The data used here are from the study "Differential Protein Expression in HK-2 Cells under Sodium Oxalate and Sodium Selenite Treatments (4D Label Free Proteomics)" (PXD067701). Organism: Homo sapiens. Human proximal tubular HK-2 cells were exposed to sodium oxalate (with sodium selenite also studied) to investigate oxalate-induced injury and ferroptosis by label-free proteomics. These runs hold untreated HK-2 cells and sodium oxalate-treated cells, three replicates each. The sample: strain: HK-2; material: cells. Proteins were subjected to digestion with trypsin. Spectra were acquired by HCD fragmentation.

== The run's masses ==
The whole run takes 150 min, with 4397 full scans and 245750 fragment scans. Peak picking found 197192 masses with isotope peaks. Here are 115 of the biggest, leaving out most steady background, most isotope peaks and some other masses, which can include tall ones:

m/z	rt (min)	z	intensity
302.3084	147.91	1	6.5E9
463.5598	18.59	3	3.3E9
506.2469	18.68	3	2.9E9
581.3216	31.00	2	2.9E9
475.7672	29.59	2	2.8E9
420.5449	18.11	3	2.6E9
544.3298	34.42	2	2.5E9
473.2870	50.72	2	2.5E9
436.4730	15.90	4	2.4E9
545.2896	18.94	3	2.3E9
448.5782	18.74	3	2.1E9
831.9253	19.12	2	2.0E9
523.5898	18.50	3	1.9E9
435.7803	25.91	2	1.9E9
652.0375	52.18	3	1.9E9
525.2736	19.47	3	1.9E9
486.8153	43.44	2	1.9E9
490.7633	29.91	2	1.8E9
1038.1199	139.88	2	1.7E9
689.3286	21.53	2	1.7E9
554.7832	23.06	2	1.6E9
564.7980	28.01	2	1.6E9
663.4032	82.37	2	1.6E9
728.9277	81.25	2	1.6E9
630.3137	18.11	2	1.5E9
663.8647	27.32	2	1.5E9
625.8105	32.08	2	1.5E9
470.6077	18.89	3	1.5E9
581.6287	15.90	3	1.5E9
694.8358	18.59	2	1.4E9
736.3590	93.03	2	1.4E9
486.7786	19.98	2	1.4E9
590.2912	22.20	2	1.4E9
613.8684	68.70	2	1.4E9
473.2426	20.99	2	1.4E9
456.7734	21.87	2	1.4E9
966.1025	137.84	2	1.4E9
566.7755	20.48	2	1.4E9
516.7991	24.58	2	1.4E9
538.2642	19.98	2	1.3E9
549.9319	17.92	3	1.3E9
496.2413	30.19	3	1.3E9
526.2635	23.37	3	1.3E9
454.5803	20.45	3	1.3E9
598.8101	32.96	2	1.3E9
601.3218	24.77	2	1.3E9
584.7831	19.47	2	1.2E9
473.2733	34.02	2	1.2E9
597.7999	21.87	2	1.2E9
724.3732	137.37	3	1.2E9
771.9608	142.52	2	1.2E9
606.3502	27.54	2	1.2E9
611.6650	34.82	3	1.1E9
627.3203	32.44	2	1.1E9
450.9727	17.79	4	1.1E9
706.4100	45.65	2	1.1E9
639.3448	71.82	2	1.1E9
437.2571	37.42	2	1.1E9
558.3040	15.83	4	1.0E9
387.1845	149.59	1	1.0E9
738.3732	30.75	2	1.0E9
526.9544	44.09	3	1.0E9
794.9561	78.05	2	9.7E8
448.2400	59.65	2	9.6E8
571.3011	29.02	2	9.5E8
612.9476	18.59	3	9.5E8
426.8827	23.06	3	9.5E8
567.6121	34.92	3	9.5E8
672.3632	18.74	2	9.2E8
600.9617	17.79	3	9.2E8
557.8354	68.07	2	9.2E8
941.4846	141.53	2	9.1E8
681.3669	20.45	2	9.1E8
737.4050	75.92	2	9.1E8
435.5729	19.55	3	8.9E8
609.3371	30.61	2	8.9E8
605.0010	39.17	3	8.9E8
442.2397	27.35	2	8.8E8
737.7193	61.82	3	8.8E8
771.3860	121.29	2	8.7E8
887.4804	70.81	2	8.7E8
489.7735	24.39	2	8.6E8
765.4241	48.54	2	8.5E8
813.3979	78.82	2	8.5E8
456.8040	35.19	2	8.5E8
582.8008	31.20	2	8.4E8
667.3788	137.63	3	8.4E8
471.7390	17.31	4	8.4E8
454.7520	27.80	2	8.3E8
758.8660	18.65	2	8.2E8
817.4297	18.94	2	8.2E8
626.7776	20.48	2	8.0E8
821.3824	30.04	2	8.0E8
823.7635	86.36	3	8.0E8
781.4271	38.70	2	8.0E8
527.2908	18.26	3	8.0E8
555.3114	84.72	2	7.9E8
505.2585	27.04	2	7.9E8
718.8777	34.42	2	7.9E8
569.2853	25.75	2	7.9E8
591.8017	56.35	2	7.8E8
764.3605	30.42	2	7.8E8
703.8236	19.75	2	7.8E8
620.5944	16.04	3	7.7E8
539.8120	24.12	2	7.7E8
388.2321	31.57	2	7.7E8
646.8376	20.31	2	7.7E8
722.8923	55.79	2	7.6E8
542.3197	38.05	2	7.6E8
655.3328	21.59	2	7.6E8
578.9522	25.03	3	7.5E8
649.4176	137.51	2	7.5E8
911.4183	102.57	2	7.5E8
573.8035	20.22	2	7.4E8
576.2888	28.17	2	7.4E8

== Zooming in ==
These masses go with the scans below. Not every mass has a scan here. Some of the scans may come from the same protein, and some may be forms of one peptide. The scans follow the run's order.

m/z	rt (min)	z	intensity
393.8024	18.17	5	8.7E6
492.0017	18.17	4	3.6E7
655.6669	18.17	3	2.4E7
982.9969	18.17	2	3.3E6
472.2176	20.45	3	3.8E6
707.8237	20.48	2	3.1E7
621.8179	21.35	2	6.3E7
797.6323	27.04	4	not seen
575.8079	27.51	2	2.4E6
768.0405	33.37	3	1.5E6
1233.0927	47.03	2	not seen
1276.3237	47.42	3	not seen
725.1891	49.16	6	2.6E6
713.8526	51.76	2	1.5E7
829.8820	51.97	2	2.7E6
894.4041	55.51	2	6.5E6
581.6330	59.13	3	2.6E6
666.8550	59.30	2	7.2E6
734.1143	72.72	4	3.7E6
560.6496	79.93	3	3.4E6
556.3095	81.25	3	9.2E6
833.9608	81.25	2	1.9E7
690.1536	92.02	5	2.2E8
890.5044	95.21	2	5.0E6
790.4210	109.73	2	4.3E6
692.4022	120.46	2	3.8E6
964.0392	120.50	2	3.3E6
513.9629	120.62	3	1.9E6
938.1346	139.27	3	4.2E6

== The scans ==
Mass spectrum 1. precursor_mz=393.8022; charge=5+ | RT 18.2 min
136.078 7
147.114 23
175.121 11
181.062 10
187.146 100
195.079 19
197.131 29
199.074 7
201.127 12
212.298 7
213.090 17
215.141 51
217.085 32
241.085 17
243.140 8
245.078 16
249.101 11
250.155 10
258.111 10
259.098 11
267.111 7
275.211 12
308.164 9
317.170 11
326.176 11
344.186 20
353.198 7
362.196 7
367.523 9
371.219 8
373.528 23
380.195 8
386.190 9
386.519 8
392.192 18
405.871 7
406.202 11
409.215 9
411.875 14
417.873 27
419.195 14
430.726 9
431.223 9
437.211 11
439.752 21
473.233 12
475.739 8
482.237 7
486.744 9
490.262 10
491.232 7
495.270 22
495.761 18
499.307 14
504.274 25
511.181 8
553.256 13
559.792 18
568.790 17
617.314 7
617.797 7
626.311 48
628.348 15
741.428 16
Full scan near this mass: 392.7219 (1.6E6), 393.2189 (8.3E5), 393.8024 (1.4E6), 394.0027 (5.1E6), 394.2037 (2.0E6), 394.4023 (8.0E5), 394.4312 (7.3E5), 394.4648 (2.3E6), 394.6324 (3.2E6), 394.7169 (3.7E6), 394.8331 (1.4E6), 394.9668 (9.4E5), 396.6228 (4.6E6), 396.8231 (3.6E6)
Peptide: TIEEQLDEEHLESHKK (confidence 0.99)
From: PALM2-AKAP2 fusion protein (PALM2AKAP2, Q9Y2D5)
Identified fragments:
147.114 → y1
187.146 → a2
197.131 → b2-H2O
199.074 → int ES-H2O
215.141 → b2
217.085 → int ES
241.085 → int EE-H2O
245.078 → int DE
249.101 → int EH-H2O
250.155 → y4^2
258.111 → int EQ
259.098 → int EE
267.111 → int EH
275.211 → y2
326.176 → b3-H2O
344.186 → b3
353.198 → int SHK
371.219 → y6^2
380.195 → int EHL
417.873 → y10^3
439.752 → y7^2
473.233 → b4
495.270 → y8-H2O^2
495.761 → y8-NH3^2
499.307 → y4
504.274 → y8^2
511.181 → int DEEH
559.792 → y9-H2O^2
568.790 → y9^2
617.314 → y10-H2O^2
617.797 → y10-NH3^2
626.311 → y10^2
628.348 → y5
741.428 → y6

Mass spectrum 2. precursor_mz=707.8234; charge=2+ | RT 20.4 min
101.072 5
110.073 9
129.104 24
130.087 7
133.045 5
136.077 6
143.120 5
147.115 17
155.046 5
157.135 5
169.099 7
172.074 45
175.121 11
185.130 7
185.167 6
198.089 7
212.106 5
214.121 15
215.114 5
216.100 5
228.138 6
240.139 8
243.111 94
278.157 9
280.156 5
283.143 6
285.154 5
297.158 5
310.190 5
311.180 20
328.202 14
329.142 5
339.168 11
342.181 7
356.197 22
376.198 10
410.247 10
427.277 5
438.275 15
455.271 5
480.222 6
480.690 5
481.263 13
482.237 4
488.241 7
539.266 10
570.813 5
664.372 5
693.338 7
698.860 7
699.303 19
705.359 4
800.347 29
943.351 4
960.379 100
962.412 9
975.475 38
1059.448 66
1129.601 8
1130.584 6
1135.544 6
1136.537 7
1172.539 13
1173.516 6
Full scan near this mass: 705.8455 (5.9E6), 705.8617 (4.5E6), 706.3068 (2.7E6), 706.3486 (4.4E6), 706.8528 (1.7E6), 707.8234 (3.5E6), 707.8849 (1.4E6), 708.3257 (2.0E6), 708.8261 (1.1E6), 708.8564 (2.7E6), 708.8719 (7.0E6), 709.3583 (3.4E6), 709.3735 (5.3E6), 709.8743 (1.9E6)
Peptide: GNALVC[Carbamidomethyl]TC[Carbamidomethyl]YGGSR (confidence 0.99)
From: Fibronectin (FN1, P02751)
Identified fragments:
133.045 → immonium C(cam)
136.077 → immonium Y
155.046 → b2-NH3
157.135 → int AL-CO
172.074 → b2
175.121 → y1
185.130 → int AL
215.114 → a3
243.111 → b3
328.202 → a4
339.168 → b4-NH3
356.197 → b4
376.198 → y4
455.271 → b5
480.690 → y8^2
539.266 → y5
699.303 → precursor-NH3^2
800.347 → y7
943.351 → y8-NH3
960.379 → y8
1059.448 → y9
1172.539 → y10

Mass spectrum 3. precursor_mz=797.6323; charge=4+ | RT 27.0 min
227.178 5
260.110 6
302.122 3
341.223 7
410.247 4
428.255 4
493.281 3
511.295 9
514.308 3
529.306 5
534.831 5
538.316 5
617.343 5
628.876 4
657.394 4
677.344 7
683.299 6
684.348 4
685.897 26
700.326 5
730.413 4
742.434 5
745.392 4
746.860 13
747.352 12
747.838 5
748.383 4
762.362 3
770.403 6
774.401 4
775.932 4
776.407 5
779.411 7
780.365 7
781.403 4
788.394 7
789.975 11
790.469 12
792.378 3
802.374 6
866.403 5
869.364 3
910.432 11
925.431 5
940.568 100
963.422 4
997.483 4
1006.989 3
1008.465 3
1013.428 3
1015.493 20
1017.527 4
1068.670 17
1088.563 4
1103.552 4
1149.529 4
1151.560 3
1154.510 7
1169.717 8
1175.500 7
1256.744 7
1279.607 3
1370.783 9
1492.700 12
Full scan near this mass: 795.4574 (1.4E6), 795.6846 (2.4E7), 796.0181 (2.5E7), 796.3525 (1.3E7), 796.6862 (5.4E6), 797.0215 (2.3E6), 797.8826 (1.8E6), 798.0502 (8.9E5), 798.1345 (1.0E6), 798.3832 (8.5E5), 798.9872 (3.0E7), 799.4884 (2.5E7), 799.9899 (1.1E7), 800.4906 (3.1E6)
Peptide: QTNNQNWGSQPIAQQPLQGGDHSGNYGYK (confidence 0.60); or something else (confidence 0.40)
From: Heterogeneous nuclear ribonucleoprotein Q (SYNCRIP, O60506), if the peptide is right
Identified fragments:
677.344 → y19^3
746.860 → y14^2
802.374 → y15-NH3^2
866.403 → y16-NH3^2
869.364 → b7-NH3
910.432 → y17^2
925.431 → y8
1006.989 → y19-NH3^2
1013.428 → b9-NH3
1151.560 → y22^2
1154.510 → y11
1492.700 → y14

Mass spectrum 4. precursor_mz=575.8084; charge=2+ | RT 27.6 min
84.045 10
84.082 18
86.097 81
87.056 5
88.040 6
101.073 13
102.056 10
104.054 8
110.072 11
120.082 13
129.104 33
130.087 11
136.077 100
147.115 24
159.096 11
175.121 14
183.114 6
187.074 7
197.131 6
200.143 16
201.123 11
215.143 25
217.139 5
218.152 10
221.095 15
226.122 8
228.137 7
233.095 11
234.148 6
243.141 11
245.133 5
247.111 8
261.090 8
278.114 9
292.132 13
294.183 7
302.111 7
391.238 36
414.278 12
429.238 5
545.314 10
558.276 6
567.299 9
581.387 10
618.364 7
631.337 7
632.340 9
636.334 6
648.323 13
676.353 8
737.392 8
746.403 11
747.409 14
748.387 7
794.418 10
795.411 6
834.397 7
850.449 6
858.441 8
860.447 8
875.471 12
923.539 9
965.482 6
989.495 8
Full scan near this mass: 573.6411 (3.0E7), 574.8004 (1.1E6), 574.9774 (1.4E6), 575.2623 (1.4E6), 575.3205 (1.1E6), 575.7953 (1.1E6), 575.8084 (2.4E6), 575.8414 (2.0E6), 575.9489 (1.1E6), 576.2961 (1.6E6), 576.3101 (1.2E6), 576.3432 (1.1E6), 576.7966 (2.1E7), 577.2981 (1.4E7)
Peptide: YGALSNMPVAK (confidence 0.99)
From: Glutamyl aminopeptidase (ENPEP, Q07075)
Identified fragments:
84.082 → immonium K-NH3
86.097 → immonium L/I
87.056 → immonium N
104.054 → immonium M
129.104 → y1-H2O
130.087 → y1-NH3
136.077 → immonium Y
147.115 → y1
200.143 → y2-H2O
201.123 → y2-NH3
218.152 → y2
221.095 → b2
292.132 → b3
414.278 → y4
545.314 → y5
567.299 → precursor-NH3^2
746.403 → y7
834.397 → b8

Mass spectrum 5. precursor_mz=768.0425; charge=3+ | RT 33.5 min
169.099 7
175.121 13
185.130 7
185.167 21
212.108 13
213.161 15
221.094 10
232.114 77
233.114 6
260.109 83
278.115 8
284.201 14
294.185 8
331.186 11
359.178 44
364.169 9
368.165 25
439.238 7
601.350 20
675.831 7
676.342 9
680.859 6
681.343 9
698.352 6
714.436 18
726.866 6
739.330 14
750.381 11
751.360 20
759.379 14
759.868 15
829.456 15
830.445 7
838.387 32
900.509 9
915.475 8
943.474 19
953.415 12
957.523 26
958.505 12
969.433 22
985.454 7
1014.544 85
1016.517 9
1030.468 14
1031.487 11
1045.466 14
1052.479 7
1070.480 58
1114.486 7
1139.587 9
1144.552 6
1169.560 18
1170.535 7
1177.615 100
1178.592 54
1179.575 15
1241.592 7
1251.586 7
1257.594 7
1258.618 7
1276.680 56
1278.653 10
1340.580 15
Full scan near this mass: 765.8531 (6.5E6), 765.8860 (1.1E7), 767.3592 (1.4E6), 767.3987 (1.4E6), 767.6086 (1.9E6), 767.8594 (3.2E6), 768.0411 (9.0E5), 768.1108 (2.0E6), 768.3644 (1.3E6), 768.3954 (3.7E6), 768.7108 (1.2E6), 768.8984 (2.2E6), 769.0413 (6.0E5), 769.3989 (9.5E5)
Peptide: LVALGHAYHPEEFVC[Carbamidomethyl]SQC[Carbamidomethyl]GK (confidence 0.65); or something else (confidence 0.35)
From: PDZ and LIM domain protein 7 (PDLIM7, Q9NR12), if the peptide is right
Identified fragments:
185.167 → a2
213.161 → b2
284.201 → b3
364.169 → y3
739.330 → y12^2
953.415 → y16^2
1114.486 → y9
1340.580 → y11

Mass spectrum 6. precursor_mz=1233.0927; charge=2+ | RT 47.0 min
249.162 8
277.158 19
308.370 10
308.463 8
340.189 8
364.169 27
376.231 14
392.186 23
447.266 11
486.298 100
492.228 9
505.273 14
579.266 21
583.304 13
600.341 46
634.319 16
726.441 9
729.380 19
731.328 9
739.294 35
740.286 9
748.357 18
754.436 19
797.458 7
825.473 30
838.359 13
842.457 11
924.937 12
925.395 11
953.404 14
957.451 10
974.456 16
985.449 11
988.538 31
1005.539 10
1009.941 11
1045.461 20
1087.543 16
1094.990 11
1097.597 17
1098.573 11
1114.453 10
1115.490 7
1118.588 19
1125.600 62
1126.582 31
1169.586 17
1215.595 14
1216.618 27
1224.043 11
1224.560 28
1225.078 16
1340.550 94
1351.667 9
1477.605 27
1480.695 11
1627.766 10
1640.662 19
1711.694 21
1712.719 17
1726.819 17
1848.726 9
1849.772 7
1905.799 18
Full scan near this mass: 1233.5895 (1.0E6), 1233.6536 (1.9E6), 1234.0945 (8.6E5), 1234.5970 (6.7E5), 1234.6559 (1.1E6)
Peptide: YLVALGHAYHPEEFVC[Carbamidomethyl]SQC[Carbamidomethyl]GK (confidence 0.99)
From: PDZ and LIM domain protein 7 (PDLIM7, Q9NR12)
Identified fragments:
249.162 → a2
277.158 → b2
364.169 → y3
447.266 → b4
492.228 → y4
579.266 → y5
739.294 → y6
754.436 → b7
825.473 → b8
838.359 → y7
953.404 → y16^2
988.538 → b9
1009.941 → y17^2
1045.461 → y18^2
1094.990 → y19^2
1114.453 → y9
1125.600 → b10
1224.043 → precursor-H2O^2
1224.560 → precursor-NH3^2
1340.550 → y11
1351.667 → b12
1477.605 → y12
1480.695 → b13
1627.766 → b14
1640.662 → y13
1711.694 → y14
1905.799 → y16

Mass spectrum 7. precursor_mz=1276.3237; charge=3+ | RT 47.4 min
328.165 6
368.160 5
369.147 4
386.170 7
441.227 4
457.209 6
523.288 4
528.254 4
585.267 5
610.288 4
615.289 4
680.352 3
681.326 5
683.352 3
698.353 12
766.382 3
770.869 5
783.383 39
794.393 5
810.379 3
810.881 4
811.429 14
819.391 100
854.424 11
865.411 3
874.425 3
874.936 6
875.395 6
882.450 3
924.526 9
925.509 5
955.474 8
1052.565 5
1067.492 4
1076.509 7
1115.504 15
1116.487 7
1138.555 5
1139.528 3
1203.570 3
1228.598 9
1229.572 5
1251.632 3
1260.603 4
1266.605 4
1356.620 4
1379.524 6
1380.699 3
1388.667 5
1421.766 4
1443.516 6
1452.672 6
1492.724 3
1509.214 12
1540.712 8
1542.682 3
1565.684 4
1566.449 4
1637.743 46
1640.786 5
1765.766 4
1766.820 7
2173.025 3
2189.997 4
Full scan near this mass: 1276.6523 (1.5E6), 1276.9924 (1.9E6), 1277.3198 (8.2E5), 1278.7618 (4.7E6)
Peptide: AQQEQLLLQKQLQQQQQQPPSQLC[Carbamidomethyl]TAPASSHER (confidence 0.90)
From: PALM2-AKAP2 fusion protein (PALM2AKAP2, Q9Y2D5)
Identified fragments:
328.165 → b3
368.160 → int QQE-H2O
386.170 → int QQE
441.227 → y3
457.209 → b4
523.288 → int PPSQL
528.254 → y4
585.267 → b5
615.289 → y5
680.352 → b6-H2O
681.326 → b6-NH3
698.353 → b6
770.869 → y14^2
783.383 → y7
794.393 → b7-NH3
810.379 → y15-H2O^2
810.881 → y15-NH3^2
811.429 → b7
819.391 → y15^2
854.424 → y8
874.425 → y16-H2O^2
924.526 → b8
955.474 → y9
1052.565 → b9
1115.504 → y10
1139.528 → y20^2
1203.570 → y21^2
1228.598 → y11
1356.620 → y12
1540.712 → y14
1637.743 → y15

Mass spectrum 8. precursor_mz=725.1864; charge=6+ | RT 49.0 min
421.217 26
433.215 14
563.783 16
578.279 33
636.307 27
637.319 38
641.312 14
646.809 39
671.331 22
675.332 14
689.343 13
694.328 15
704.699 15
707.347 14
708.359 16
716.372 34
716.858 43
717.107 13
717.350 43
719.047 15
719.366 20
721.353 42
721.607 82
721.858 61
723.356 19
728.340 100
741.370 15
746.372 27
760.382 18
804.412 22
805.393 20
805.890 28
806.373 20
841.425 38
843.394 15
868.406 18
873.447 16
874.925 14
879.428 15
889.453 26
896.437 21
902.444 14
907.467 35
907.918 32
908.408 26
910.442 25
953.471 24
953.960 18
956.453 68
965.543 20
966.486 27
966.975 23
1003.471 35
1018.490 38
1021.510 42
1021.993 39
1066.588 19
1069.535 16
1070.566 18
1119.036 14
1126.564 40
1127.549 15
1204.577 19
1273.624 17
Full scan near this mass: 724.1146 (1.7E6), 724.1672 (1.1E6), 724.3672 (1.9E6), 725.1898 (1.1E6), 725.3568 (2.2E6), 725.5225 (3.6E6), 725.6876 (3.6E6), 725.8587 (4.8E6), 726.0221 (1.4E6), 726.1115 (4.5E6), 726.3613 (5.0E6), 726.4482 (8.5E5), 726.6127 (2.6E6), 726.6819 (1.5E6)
Peptide: SVPGITSTPHPMDHPSAFYSPPHNGLLTDHHESLDNDVAR (confidence 0.60); or something else (confidence 0.40)
From: PALM2-AKAP2 fusion protein (PALM2AKAP2, Q9Y2D5), if the peptide is right
Identified fragments:
578.279 → y10^2
646.809 → y11^2
671.331 → y6-H2O
746.372 → y20^3
889.453 → y8
896.437 → y16^2
902.444 → y24^3
953.471 → y17^2
1018.490 → y9
1021.993 → y18^2
1119.036 → y20^2

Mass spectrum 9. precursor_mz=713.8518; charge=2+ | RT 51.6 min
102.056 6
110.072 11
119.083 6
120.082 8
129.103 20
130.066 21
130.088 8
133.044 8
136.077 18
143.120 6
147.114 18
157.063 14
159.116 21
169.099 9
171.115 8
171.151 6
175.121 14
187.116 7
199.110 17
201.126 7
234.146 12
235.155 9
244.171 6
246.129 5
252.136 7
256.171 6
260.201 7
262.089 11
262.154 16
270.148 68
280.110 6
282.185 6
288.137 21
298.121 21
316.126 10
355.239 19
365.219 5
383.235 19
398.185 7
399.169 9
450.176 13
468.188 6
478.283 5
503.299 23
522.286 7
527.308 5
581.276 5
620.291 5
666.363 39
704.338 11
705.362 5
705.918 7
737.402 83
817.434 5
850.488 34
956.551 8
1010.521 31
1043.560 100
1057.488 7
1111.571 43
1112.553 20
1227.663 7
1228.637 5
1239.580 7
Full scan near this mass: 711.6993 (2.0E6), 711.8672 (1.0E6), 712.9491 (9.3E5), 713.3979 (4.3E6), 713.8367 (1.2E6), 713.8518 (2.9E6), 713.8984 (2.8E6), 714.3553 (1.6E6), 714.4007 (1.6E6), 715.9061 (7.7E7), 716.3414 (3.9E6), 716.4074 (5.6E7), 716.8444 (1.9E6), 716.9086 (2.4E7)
Peptide: EWTC[Carbamidomethyl]IAYSQLR (confidence 0.99)
From: Fibronectin (FN1, P02751)
Identified fragments:
102.056 → a1
133.044 → immonium C(cam)
136.077 → immonium Y
175.121 → y1
288.137 → a2
298.121 → b2-H2O
399.169 → b3-H2O
503.299 → y4
666.363 → y5
737.402 → y6
850.488 → y7
1010.521 → y8
1111.571 → y9

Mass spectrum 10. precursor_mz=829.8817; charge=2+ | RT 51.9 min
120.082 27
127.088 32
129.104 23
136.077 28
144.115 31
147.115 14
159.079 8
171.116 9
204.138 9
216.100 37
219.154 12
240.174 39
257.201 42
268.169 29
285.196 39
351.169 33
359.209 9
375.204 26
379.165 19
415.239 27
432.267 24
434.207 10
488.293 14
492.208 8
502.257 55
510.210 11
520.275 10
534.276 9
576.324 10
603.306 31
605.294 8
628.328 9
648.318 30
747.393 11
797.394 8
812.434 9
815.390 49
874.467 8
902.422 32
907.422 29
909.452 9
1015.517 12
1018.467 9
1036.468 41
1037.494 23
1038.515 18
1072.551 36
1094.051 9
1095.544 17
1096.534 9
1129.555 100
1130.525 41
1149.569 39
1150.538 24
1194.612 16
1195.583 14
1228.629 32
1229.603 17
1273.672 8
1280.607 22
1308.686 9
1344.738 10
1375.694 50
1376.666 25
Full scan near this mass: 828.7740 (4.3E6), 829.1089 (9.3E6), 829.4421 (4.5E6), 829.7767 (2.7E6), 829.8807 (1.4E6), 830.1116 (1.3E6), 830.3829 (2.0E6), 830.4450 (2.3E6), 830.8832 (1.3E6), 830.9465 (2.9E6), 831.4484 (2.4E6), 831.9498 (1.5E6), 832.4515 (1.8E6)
Peptide: TGGYMLEC[Carbamidomethyl]VC[Carbamidomethyl]LGNGK (confidence 0.99)
From: Fibronectin (FN1, P02751)
Identified fragments:
129.104 → y1-H2O
136.077 → immonium Y
147.115 → y1
159.079 → b2
204.138 → y2
216.100 → b3
351.169 → a4
375.204 → y4
379.165 → b4
488.293 → y5
510.210 → b5
605.294 → b6-H2O
648.318 → y6
747.393 → y7
907.422 → y8
1018.467 → y9-H2O
1036.468 → y9
1149.569 → y10
1280.607 → y11

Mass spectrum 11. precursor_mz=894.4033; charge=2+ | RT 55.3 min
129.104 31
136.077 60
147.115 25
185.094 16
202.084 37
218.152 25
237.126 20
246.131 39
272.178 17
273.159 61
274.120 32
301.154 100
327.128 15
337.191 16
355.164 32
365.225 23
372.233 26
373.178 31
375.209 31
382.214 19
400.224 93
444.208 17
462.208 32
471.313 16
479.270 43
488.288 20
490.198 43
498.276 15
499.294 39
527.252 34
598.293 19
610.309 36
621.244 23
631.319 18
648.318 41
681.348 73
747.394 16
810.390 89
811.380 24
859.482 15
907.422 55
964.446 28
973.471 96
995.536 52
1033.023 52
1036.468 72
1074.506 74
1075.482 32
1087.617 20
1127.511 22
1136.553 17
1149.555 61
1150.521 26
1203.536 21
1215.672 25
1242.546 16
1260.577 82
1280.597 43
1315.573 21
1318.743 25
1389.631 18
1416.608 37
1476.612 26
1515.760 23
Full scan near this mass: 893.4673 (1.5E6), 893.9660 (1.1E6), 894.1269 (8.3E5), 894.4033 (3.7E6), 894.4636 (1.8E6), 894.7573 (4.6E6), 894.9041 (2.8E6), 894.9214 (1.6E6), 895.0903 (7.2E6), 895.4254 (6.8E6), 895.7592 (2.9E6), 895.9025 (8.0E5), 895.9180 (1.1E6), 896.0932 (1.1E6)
Compared with scan 10, the neutral mass is about 129.04 Da heavier. Shared peaks include scan 10's y1, y5, y6, y7, y8, y9, y10 and y11.
Peptide: ETGGYMLEC[Carbamidomethyl]VC[Carbamidomethyl]LGNGK (confidence 0.99)
From: Fibronectin (FN1, P02751)
Identified fragments:
129.104 → y1-H2O
136.077 → immonium Y
147.115 → y1
301.154 → y3-NH3
488.288 → y5
490.198 → b5-H2O
621.244 → b6-H2O
648.318 → y6
747.394 → y7
907.422 → y8
1036.468 → y9
1149.555 → y10
1280.597 → y11

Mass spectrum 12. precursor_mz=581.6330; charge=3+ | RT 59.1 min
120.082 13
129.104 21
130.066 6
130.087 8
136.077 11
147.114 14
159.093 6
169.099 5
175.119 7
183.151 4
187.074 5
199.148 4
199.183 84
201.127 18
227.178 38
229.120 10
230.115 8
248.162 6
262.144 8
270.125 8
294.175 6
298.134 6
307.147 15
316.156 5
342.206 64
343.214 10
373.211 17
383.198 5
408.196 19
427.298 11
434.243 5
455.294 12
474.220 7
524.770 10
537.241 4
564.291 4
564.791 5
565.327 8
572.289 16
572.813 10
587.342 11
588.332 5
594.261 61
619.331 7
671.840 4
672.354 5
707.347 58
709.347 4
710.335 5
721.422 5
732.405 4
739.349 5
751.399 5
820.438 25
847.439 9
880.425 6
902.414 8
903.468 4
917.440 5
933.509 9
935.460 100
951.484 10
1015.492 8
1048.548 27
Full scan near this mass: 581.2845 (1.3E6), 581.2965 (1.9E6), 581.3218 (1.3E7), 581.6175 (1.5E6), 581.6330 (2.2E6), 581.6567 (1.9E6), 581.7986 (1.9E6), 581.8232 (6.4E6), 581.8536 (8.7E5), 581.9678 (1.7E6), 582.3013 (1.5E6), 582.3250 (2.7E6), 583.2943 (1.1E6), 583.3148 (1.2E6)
Peptide: EGLTDVILYHQPDDK (confidence 0.90)
From: Heterogeneous nuclear ribonucleoprotein Q (SYNCRIP, O60506)
Identified fragments:
129.104 → y1-H2O
130.087 → y1-NH3
136.077 → immonium Y
147.114 → y1
187.074 → b2
262.144 → y2
383.198 → b4-H2O
474.220 → y4
564.791 → y9^2
671.840 → y11^2
739.349 → y6
902.414 → y7
1015.492 → y8

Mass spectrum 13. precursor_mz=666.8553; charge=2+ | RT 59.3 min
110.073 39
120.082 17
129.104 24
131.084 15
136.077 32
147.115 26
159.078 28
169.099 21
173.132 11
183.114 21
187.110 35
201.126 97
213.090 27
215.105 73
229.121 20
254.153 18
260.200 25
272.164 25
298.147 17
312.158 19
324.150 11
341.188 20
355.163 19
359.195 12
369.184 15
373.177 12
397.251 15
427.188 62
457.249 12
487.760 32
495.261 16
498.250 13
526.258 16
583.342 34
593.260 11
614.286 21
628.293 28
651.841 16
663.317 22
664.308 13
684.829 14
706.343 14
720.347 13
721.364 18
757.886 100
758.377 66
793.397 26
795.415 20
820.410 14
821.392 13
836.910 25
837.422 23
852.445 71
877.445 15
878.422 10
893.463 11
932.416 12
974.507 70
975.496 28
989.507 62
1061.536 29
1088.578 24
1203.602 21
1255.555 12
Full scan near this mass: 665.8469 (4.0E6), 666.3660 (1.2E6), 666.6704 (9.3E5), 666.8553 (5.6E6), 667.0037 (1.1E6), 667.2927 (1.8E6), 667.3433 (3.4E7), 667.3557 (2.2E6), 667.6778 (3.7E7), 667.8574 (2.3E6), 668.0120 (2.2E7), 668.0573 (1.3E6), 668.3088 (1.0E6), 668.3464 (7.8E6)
Peptide: TGLSPGVTYYFK (confidence 0.99)
From: Fibronectin (FN1, P02751)
Identified fragments:
120.082 → immonium F
129.104 → y1-H2O
131.084 → a2
136.077 → immonium Y
147.115 → y1
159.078 → b2
254.153 → b3-H2O
272.164 → b3
341.188 → b4-H2O
359.195 → b4
457.249 → y3
487.760 → y8^2
495.261 → b6-H2O
721.364 → y5
877.445 → y7
974.507 → y8
1061.536 → y9

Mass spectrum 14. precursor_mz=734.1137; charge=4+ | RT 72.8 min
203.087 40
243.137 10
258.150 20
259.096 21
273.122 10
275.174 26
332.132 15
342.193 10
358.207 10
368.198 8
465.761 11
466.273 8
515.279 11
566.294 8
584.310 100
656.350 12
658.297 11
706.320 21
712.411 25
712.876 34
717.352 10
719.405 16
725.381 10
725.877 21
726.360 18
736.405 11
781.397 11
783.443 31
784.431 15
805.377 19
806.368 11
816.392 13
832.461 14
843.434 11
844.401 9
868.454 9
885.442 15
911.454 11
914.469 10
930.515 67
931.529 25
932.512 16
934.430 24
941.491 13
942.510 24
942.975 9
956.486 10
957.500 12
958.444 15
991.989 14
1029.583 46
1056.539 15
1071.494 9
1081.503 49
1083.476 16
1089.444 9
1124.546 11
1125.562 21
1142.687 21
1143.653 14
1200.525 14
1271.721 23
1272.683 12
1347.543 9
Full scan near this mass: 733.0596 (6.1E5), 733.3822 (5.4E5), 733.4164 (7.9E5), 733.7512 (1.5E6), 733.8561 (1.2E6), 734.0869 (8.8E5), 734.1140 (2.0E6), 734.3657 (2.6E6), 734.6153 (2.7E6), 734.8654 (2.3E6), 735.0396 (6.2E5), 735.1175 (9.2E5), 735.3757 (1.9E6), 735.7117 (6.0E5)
Peptide: AMEEMN[Deamidated]GKDLEGENIEIVFAKPPDQK (confidence 0.75); or AMEEMNGKDLEGEN[Deamidated]IEIVFAKPPDQK (confidence 0.10); or something else (confidence 0.15)
From: Heterogeneous nuclear ribonucleoprotein Q (SYNCRIP, O60506)
Identified fragments (best match):
203.087 → b2
258.150 → y2-NH3
275.174 → y2
332.132 → b3
465.761 → y8^2
566.294 → y5-H2O
584.310 → y5
712.411 → y6
783.443 → y7
816.392 → b22^3
930.515 → y8
1029.583 → y9
1271.721 → y11

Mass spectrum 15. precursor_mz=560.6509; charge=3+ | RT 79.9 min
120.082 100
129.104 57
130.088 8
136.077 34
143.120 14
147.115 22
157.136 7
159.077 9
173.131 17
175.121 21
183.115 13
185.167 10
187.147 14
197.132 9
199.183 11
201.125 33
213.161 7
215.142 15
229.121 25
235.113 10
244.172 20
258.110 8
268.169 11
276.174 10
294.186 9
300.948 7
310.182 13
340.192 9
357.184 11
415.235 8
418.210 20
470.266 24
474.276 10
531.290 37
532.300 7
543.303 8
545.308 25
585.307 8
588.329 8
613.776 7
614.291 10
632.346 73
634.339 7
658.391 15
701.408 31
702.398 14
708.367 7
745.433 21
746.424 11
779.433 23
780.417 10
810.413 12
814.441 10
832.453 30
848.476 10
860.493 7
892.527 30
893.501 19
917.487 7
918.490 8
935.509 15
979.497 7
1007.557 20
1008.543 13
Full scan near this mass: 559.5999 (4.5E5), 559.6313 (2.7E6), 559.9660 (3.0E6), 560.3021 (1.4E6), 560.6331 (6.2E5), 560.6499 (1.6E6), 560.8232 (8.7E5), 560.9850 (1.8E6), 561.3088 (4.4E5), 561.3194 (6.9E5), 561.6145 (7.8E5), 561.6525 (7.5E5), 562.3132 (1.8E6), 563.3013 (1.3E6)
Peptide: TGFKPGLFSLTLNER (confidence 0.99)
From: Acid ceramidase (ASAH1, Q13510)
Identified fragments:
120.082 → immonium F
159.077 → b2
175.121 → y1
268.169 → int PGL
418.210 → y3
588.329 → b6
632.346 → y5
701.408 → b7
745.433 → y6
814.441 → y7-H2O
832.453 → y7
848.476 → b8
917.487 → b9-H2O
918.490 → b9-NH3
935.509 → b9

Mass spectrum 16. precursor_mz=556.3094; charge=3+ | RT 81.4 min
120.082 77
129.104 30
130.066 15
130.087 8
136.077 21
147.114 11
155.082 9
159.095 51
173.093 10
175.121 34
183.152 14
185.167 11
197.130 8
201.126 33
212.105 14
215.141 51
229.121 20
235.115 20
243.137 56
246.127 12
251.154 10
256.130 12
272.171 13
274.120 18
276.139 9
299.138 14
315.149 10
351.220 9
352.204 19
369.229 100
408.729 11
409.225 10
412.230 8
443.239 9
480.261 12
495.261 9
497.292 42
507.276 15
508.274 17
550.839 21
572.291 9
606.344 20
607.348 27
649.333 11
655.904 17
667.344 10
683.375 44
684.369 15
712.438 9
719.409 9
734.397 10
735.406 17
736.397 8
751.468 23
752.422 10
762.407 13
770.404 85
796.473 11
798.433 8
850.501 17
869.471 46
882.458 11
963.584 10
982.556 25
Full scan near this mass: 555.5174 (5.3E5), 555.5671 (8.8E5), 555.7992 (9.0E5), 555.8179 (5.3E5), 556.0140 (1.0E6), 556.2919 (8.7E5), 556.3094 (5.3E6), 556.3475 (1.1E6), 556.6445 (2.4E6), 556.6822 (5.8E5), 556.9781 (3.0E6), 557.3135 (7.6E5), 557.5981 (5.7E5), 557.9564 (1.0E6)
Peptide: ATTPNSLLVSWQPPR (confidence 0.99)
From: Fibronectin (FN1, P02751)
Identified fragments:
155.082 → b2-H2O
159.095 → immonium W
173.093 → b2
175.121 → y1
256.130 → b3-H2O
272.171 → y2
299.138 → int PNS
351.220 → y3-H2O
352.204 → y3-NH3
369.229 → y3
480.261 → y4-NH3
497.292 → y4
667.344 → b7-H2O
683.375 → y5
770.404 → y6
798.433 → b8
869.471 → y7
982.556 → y8

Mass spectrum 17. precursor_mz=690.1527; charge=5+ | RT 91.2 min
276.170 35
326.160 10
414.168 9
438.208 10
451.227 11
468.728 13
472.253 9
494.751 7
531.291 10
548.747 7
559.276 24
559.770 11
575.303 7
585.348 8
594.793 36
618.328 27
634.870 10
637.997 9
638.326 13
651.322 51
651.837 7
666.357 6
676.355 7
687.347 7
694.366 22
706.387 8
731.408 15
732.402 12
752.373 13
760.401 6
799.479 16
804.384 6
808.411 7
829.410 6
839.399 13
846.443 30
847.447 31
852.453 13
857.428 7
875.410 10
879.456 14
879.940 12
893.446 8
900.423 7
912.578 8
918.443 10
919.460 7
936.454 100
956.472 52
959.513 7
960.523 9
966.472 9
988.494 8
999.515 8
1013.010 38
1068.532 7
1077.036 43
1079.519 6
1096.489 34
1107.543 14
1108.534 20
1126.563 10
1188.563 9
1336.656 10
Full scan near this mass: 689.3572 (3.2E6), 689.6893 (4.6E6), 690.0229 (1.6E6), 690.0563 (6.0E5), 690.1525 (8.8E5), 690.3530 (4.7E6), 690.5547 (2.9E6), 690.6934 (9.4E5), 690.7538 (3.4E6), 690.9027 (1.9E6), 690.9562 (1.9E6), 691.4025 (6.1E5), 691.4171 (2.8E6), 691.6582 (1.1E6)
Peptide: SYNFDQYRKVFTHSSLLNQQEEIDIWGK as its M+1 isotope (confidence 0.60); or something else (confidence 0.40)
From: Zinc finger protein 267 (ZNF267, Q14586), if the peptide is right
Identified fragments:
559.276 → y9^2
618.328 → y5
651.322 → b10^2
731.408 → y6
999.515 → y17^2

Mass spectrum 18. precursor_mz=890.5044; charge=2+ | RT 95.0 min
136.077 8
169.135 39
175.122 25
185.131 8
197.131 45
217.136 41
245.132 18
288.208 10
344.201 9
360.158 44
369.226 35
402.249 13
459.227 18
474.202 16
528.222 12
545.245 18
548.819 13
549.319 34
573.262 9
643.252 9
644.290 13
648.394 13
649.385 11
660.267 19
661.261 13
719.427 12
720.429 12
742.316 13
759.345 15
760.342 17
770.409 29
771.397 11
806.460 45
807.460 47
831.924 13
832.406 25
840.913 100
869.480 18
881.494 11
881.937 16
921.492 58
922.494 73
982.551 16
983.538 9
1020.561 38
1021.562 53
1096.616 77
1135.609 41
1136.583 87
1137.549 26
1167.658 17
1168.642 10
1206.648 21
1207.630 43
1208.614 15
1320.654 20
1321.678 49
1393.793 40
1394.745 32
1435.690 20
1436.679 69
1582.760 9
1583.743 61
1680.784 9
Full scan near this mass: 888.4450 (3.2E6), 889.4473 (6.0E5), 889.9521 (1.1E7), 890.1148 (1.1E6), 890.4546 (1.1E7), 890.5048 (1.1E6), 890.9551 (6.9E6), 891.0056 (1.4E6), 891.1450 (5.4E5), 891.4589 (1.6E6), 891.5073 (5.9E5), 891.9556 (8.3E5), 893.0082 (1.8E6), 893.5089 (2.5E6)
Against scan 16, this peptide measures about 113.09 Da heavier. Shared peaks include that scan's y1, y3, y6, y7 and y8.
Peptide: LATTPNSLLVSWQPPR (confidence 0.80); or something else (confidence 0.20)
From: Fibronectin (FN1, P02751), if the peptide is right
Identified fragments:
175.122 → y1
185.131 → b2
369.226 → y3
770.409 → y6
869.480 → y7
881.494 → precursor-H2O^2
982.551 → y8
1393.793 → y12
1394.745 → b13-NH3

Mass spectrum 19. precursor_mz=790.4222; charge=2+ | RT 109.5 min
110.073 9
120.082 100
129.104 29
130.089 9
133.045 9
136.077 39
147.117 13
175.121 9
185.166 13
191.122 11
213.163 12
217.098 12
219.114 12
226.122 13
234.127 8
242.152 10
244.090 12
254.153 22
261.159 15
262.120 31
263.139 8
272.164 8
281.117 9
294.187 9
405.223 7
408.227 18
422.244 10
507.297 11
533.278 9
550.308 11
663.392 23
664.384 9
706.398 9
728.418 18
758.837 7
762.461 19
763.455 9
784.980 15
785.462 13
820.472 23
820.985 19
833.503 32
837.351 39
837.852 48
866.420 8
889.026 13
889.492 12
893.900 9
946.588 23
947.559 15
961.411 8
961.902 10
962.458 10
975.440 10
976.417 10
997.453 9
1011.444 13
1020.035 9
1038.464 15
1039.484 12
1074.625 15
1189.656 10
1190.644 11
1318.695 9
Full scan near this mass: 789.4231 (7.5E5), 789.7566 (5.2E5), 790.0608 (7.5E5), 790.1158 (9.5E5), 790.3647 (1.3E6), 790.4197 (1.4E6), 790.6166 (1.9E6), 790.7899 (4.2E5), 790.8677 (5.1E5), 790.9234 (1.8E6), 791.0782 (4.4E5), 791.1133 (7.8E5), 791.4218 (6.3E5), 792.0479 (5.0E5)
Peptide: FNEDGALAVLQQFK (confidence 0.99)
From: Heterogeneous nuclear ribonucleoprotein Q (SYNCRIP, O60506)
Identified fragments:
120.082 → immonium F
129.104 → y1-H2O
130.089 → y1-NH3
147.117 → y1
234.127 → a2
242.152 → int GAL
262.120 → b2
294.187 → y2
405.223 → y3-NH3
422.244 → y3
533.278 → y4-NH3
550.308 → y4
663.392 → y5
762.461 → y6
833.503 → y7
946.588 → y8
1074.625 → y10
1189.656 → y11
1318.695 → y12

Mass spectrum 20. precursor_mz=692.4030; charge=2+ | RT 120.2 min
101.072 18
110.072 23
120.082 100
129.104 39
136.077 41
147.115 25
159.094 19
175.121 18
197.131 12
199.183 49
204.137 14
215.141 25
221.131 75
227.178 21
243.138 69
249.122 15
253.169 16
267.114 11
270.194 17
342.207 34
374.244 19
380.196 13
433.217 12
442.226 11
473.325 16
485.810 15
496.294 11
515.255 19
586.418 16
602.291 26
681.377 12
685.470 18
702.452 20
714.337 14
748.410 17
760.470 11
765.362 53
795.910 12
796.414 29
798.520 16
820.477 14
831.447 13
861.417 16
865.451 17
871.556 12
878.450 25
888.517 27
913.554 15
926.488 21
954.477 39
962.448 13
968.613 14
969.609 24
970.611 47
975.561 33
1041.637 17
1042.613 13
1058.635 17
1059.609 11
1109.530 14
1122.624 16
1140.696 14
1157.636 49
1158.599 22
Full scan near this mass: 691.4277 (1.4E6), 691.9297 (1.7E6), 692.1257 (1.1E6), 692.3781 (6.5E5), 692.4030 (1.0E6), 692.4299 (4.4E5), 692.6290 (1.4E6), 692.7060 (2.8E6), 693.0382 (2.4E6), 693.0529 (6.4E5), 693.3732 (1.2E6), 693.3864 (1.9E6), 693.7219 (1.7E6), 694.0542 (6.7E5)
Peptide: IIDEDGLLNLIR (confidence 0.60); or something else (confidence 0.40)
From: Replication factor C subunit 1 (RFC1, P35251), if the peptide is right
Identified fragments:
175.121 → y1
199.183 → a2
227.178 → b2
270.194 → y2-H2O
342.207 → b3
798.520 → y7
913.554 → y8
1042.613 → y9
1157.636 → y10

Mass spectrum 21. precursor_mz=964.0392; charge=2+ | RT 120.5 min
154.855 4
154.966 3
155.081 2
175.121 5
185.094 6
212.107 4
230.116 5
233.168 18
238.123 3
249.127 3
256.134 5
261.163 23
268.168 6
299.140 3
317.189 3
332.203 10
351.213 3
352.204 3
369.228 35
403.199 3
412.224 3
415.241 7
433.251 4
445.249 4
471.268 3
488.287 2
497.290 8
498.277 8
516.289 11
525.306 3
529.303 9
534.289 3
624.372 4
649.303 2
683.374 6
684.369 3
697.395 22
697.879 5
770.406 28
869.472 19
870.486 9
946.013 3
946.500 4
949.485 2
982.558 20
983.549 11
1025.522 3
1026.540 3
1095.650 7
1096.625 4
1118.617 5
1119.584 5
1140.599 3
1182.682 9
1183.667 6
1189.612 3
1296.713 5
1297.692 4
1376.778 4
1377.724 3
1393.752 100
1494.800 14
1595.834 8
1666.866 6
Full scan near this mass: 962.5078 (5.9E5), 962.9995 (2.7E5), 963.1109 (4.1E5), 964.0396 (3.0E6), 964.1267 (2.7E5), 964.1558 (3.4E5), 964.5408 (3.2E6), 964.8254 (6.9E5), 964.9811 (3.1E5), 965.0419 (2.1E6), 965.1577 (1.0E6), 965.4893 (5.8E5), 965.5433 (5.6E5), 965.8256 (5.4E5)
Against scan 16, this peptide measures about 260.16 Da heavier. Recurring here: that scan's y1, y3, y4, y5, y6, y7 and y8. Moved by the same mass: that scan's b2 to 433.251 (b4 here).
Peptide: FLATTPNSLLVSWQPPR (confidence 0.99)
From: Fibronectin (FN1, P02751)
Identified fragments:
175.121 → y1
212.107 → int PN
233.168 → a2
261.163 → b2
299.140 → int PNS
332.203 → b3
352.204 → y3-NH3
369.228 → y3
412.224 → int PNSL
415.241 → b4-H2O
433.251 → b4
497.290 → y4
516.289 → b5-H2O
534.289 → b5
683.374 → y5
697.395 → y12^2
770.406 → y6
869.472 → y7
982.558 → y8
1095.650 → y9
1182.682 → y10
1296.713 → y11
1393.752 → y12
1494.800 → y13

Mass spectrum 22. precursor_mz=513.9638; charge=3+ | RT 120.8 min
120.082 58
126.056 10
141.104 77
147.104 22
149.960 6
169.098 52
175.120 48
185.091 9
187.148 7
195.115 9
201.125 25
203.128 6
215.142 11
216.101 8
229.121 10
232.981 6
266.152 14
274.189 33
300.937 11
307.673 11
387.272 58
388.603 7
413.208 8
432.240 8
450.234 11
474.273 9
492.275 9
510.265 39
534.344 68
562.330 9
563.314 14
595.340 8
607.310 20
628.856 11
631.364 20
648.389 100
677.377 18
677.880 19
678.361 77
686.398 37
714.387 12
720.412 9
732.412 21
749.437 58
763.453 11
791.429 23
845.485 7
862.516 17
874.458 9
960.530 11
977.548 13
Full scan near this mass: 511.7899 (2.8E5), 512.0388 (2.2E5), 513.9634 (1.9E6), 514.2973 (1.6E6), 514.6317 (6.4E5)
Peptide: APPPSIDLTNFLVR (confidence 0.99)
From: Fibronectin (FN1, P02751)
Identified fragments:
120.082 → immonium F
141.104 → a2
169.098 → b2
175.120 → y1
185.091 → int PS
195.115 → int PP
201.125 → int SI
215.142 → int LT
216.101 → int TN
229.121 → int ID
266.152 → b3
274.189 → y2
387.272 → y3
413.208 → int PSID
450.234 → b5
474.273 → int NFLV
534.344 → y4
563.314 → b6
607.310 → int PPPSID
628.856 → y11-H2O^2
631.364 → y5-NH3
648.389 → y5
677.377 → y12-H2O^2
677.880 → y12-NH3^2
678.361 → b7
686.398 → y12^2
732.412 → y6-NH3
749.437 → y6
791.429 → b8
845.485 → y7-NH3
862.516 → y7
874.458 → b9-H2O
960.530 → y8-NH3
977.548 → y8

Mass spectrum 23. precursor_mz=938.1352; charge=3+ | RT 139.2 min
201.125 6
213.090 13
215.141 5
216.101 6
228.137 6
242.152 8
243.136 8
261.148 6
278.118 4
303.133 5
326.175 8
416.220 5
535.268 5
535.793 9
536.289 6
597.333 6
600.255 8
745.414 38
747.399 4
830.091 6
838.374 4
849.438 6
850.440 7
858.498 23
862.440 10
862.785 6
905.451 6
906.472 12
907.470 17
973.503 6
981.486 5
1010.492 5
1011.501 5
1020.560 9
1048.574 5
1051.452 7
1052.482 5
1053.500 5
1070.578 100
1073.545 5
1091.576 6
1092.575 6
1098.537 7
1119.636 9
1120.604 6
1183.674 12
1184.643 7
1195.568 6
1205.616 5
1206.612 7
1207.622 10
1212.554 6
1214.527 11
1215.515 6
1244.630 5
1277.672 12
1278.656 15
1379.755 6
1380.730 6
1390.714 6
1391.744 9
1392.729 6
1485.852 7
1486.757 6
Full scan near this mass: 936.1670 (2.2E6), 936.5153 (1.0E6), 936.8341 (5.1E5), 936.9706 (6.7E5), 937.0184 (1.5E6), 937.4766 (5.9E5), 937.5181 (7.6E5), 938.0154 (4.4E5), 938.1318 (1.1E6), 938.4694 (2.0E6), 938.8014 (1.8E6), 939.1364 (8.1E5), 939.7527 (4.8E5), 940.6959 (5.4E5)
Peptide: GFSSTDGDAVNYISSQLPDLPILC[Carbamidomethyl]SR (confidence 0.90)
From: PALM2-AKAP2 fusion protein (PALM2AKAP2, Q9Y2D5)
Identified fragments:
303.133 → int SSQ
326.175 → int LPD
416.220 → int ISSQ
535.268 → y4
535.793 → y9^2
745.414 → y6
858.498 → y7
1051.452 → b11
1070.578 → y9
1183.674 → y10
1214.527 → b12
1380.730 → y12-H2O

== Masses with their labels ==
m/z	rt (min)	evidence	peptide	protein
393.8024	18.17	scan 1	TIEEQLDEEHLESHKK	PALM2AKAP2
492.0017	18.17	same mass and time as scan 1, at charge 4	TIEEQLDEEHLESHKK	PALM2AKAP2
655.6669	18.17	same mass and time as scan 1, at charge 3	TIEEQLDEEHLESHKK	PALM2AKAP2
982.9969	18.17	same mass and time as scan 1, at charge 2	TIEEQLDEEHLESHKK	PALM2AKAP2
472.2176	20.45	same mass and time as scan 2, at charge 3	GNALVC[Carbamidomethyl]TC[Carbamidomethyl]YGGSR	FN1
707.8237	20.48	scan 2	GNALVC[Carbamidomethyl]TC[Carbamidomethyl]YGGSR	FN1
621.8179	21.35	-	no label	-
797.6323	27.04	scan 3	QTNNQNWGSQPIAQQPLQGGDHSGNYGYK (uncertain)	SYNCRIP, if the peptide is right
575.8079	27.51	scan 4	YGALSNMPVAK	ENPEP
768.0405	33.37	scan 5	LVALGHAYHPEEFVC[Carbamidomethyl]SQC[Carbamidomethyl]GK (uncertain)	PDLIM7, if the peptide is right
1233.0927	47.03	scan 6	YLVALGHAYHPEEFVC[Carbamidomethyl]SQC[Carbamidomethyl]GK	PDLIM7
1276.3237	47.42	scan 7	AQQEQLLLQKQLQQQQQQPPSQLC[Carbamidomethyl]TAPASSHER	PALM2AKAP2
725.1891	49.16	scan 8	SVPGITSTPHPMDHPSAFYSPPHNGLLTDHHESLDNDVAR (uncertain)	PALM2AKAP2, if the peptide is right
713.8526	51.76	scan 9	EWTC[Carbamidomethyl]IAYSQLR	FN1
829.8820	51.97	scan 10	TGGYMLEC[Carbamidomethyl]VC[Carbamidomethyl]LGNGK	FN1
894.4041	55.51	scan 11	ETGGYMLEC[Carbamidomethyl]VC[Carbamidomethyl]LGNGK	FN1
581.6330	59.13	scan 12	EGLTDVILYHQPDDK	SYNCRIP
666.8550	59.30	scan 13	TGLSPGVTYYFK	FN1
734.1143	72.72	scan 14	AMEEMN[Deamidated]GKDLEGENIEIVFAKPPDQK (site uncertain)	SYNCRIP
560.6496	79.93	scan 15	TGFKPGLFSLTLNER	ASAH1
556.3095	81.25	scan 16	ATTPNSLLVSWQPPR	FN1
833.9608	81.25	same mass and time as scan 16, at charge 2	ATTPNSLLVSWQPPR	FN1
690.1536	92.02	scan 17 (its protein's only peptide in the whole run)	SYNFDQYRKVFTHSSLLNQQEEIDIWGK as its M+1 isotope (uncertain)	ZNF267, if the peptide is right (rests on one peptide)
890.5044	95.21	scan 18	LATTPNSLLVSWQPPR (uncertain)	FN1, if the peptide is right
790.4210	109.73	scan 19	FNEDGALAVLQQFK	SYNCRIP
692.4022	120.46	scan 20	IIDEDGLLNLIR (uncertain)	RFC1, if the peptide is right
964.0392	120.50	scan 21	FLATTPNSLLVSWQPPR	FN1
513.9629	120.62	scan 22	APPPSIDLTNFLVR	FN1
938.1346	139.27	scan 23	GFSSTDGDAVNYISSQLPDLPILC[Carbamidomethyl]SR	PALM2AKAP2

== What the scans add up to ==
- Scans 1, 7 and 23: 3 peptides of PALM2-AKAP2 fusion protein (PALM2AKAP2, Q9Y2D5). These scans cover residues 125-150, 480-495 and 504-536 of its 1103 residues. Scan 8 may belong here too.
- Scans 2, 9, 10, 11, 13, 16, 21 and 22: 8 peptides of Fibronectin (FN1, P02751). These scans cover residues 71-83, 159-174, 505-515, 965-976, 1379-1392 and 2002-2018 of its 2477 residues. Scan 18 may belong here too.
- Scans 12, 14 and 19: 3 peptides of Heterogeneous nuclear ribonucleoprotein Q (SYNCRIP, O60506). These scans cover residues 68-81, 268-282 and 387-412 of its 623 residues. Scan 3 may belong here too.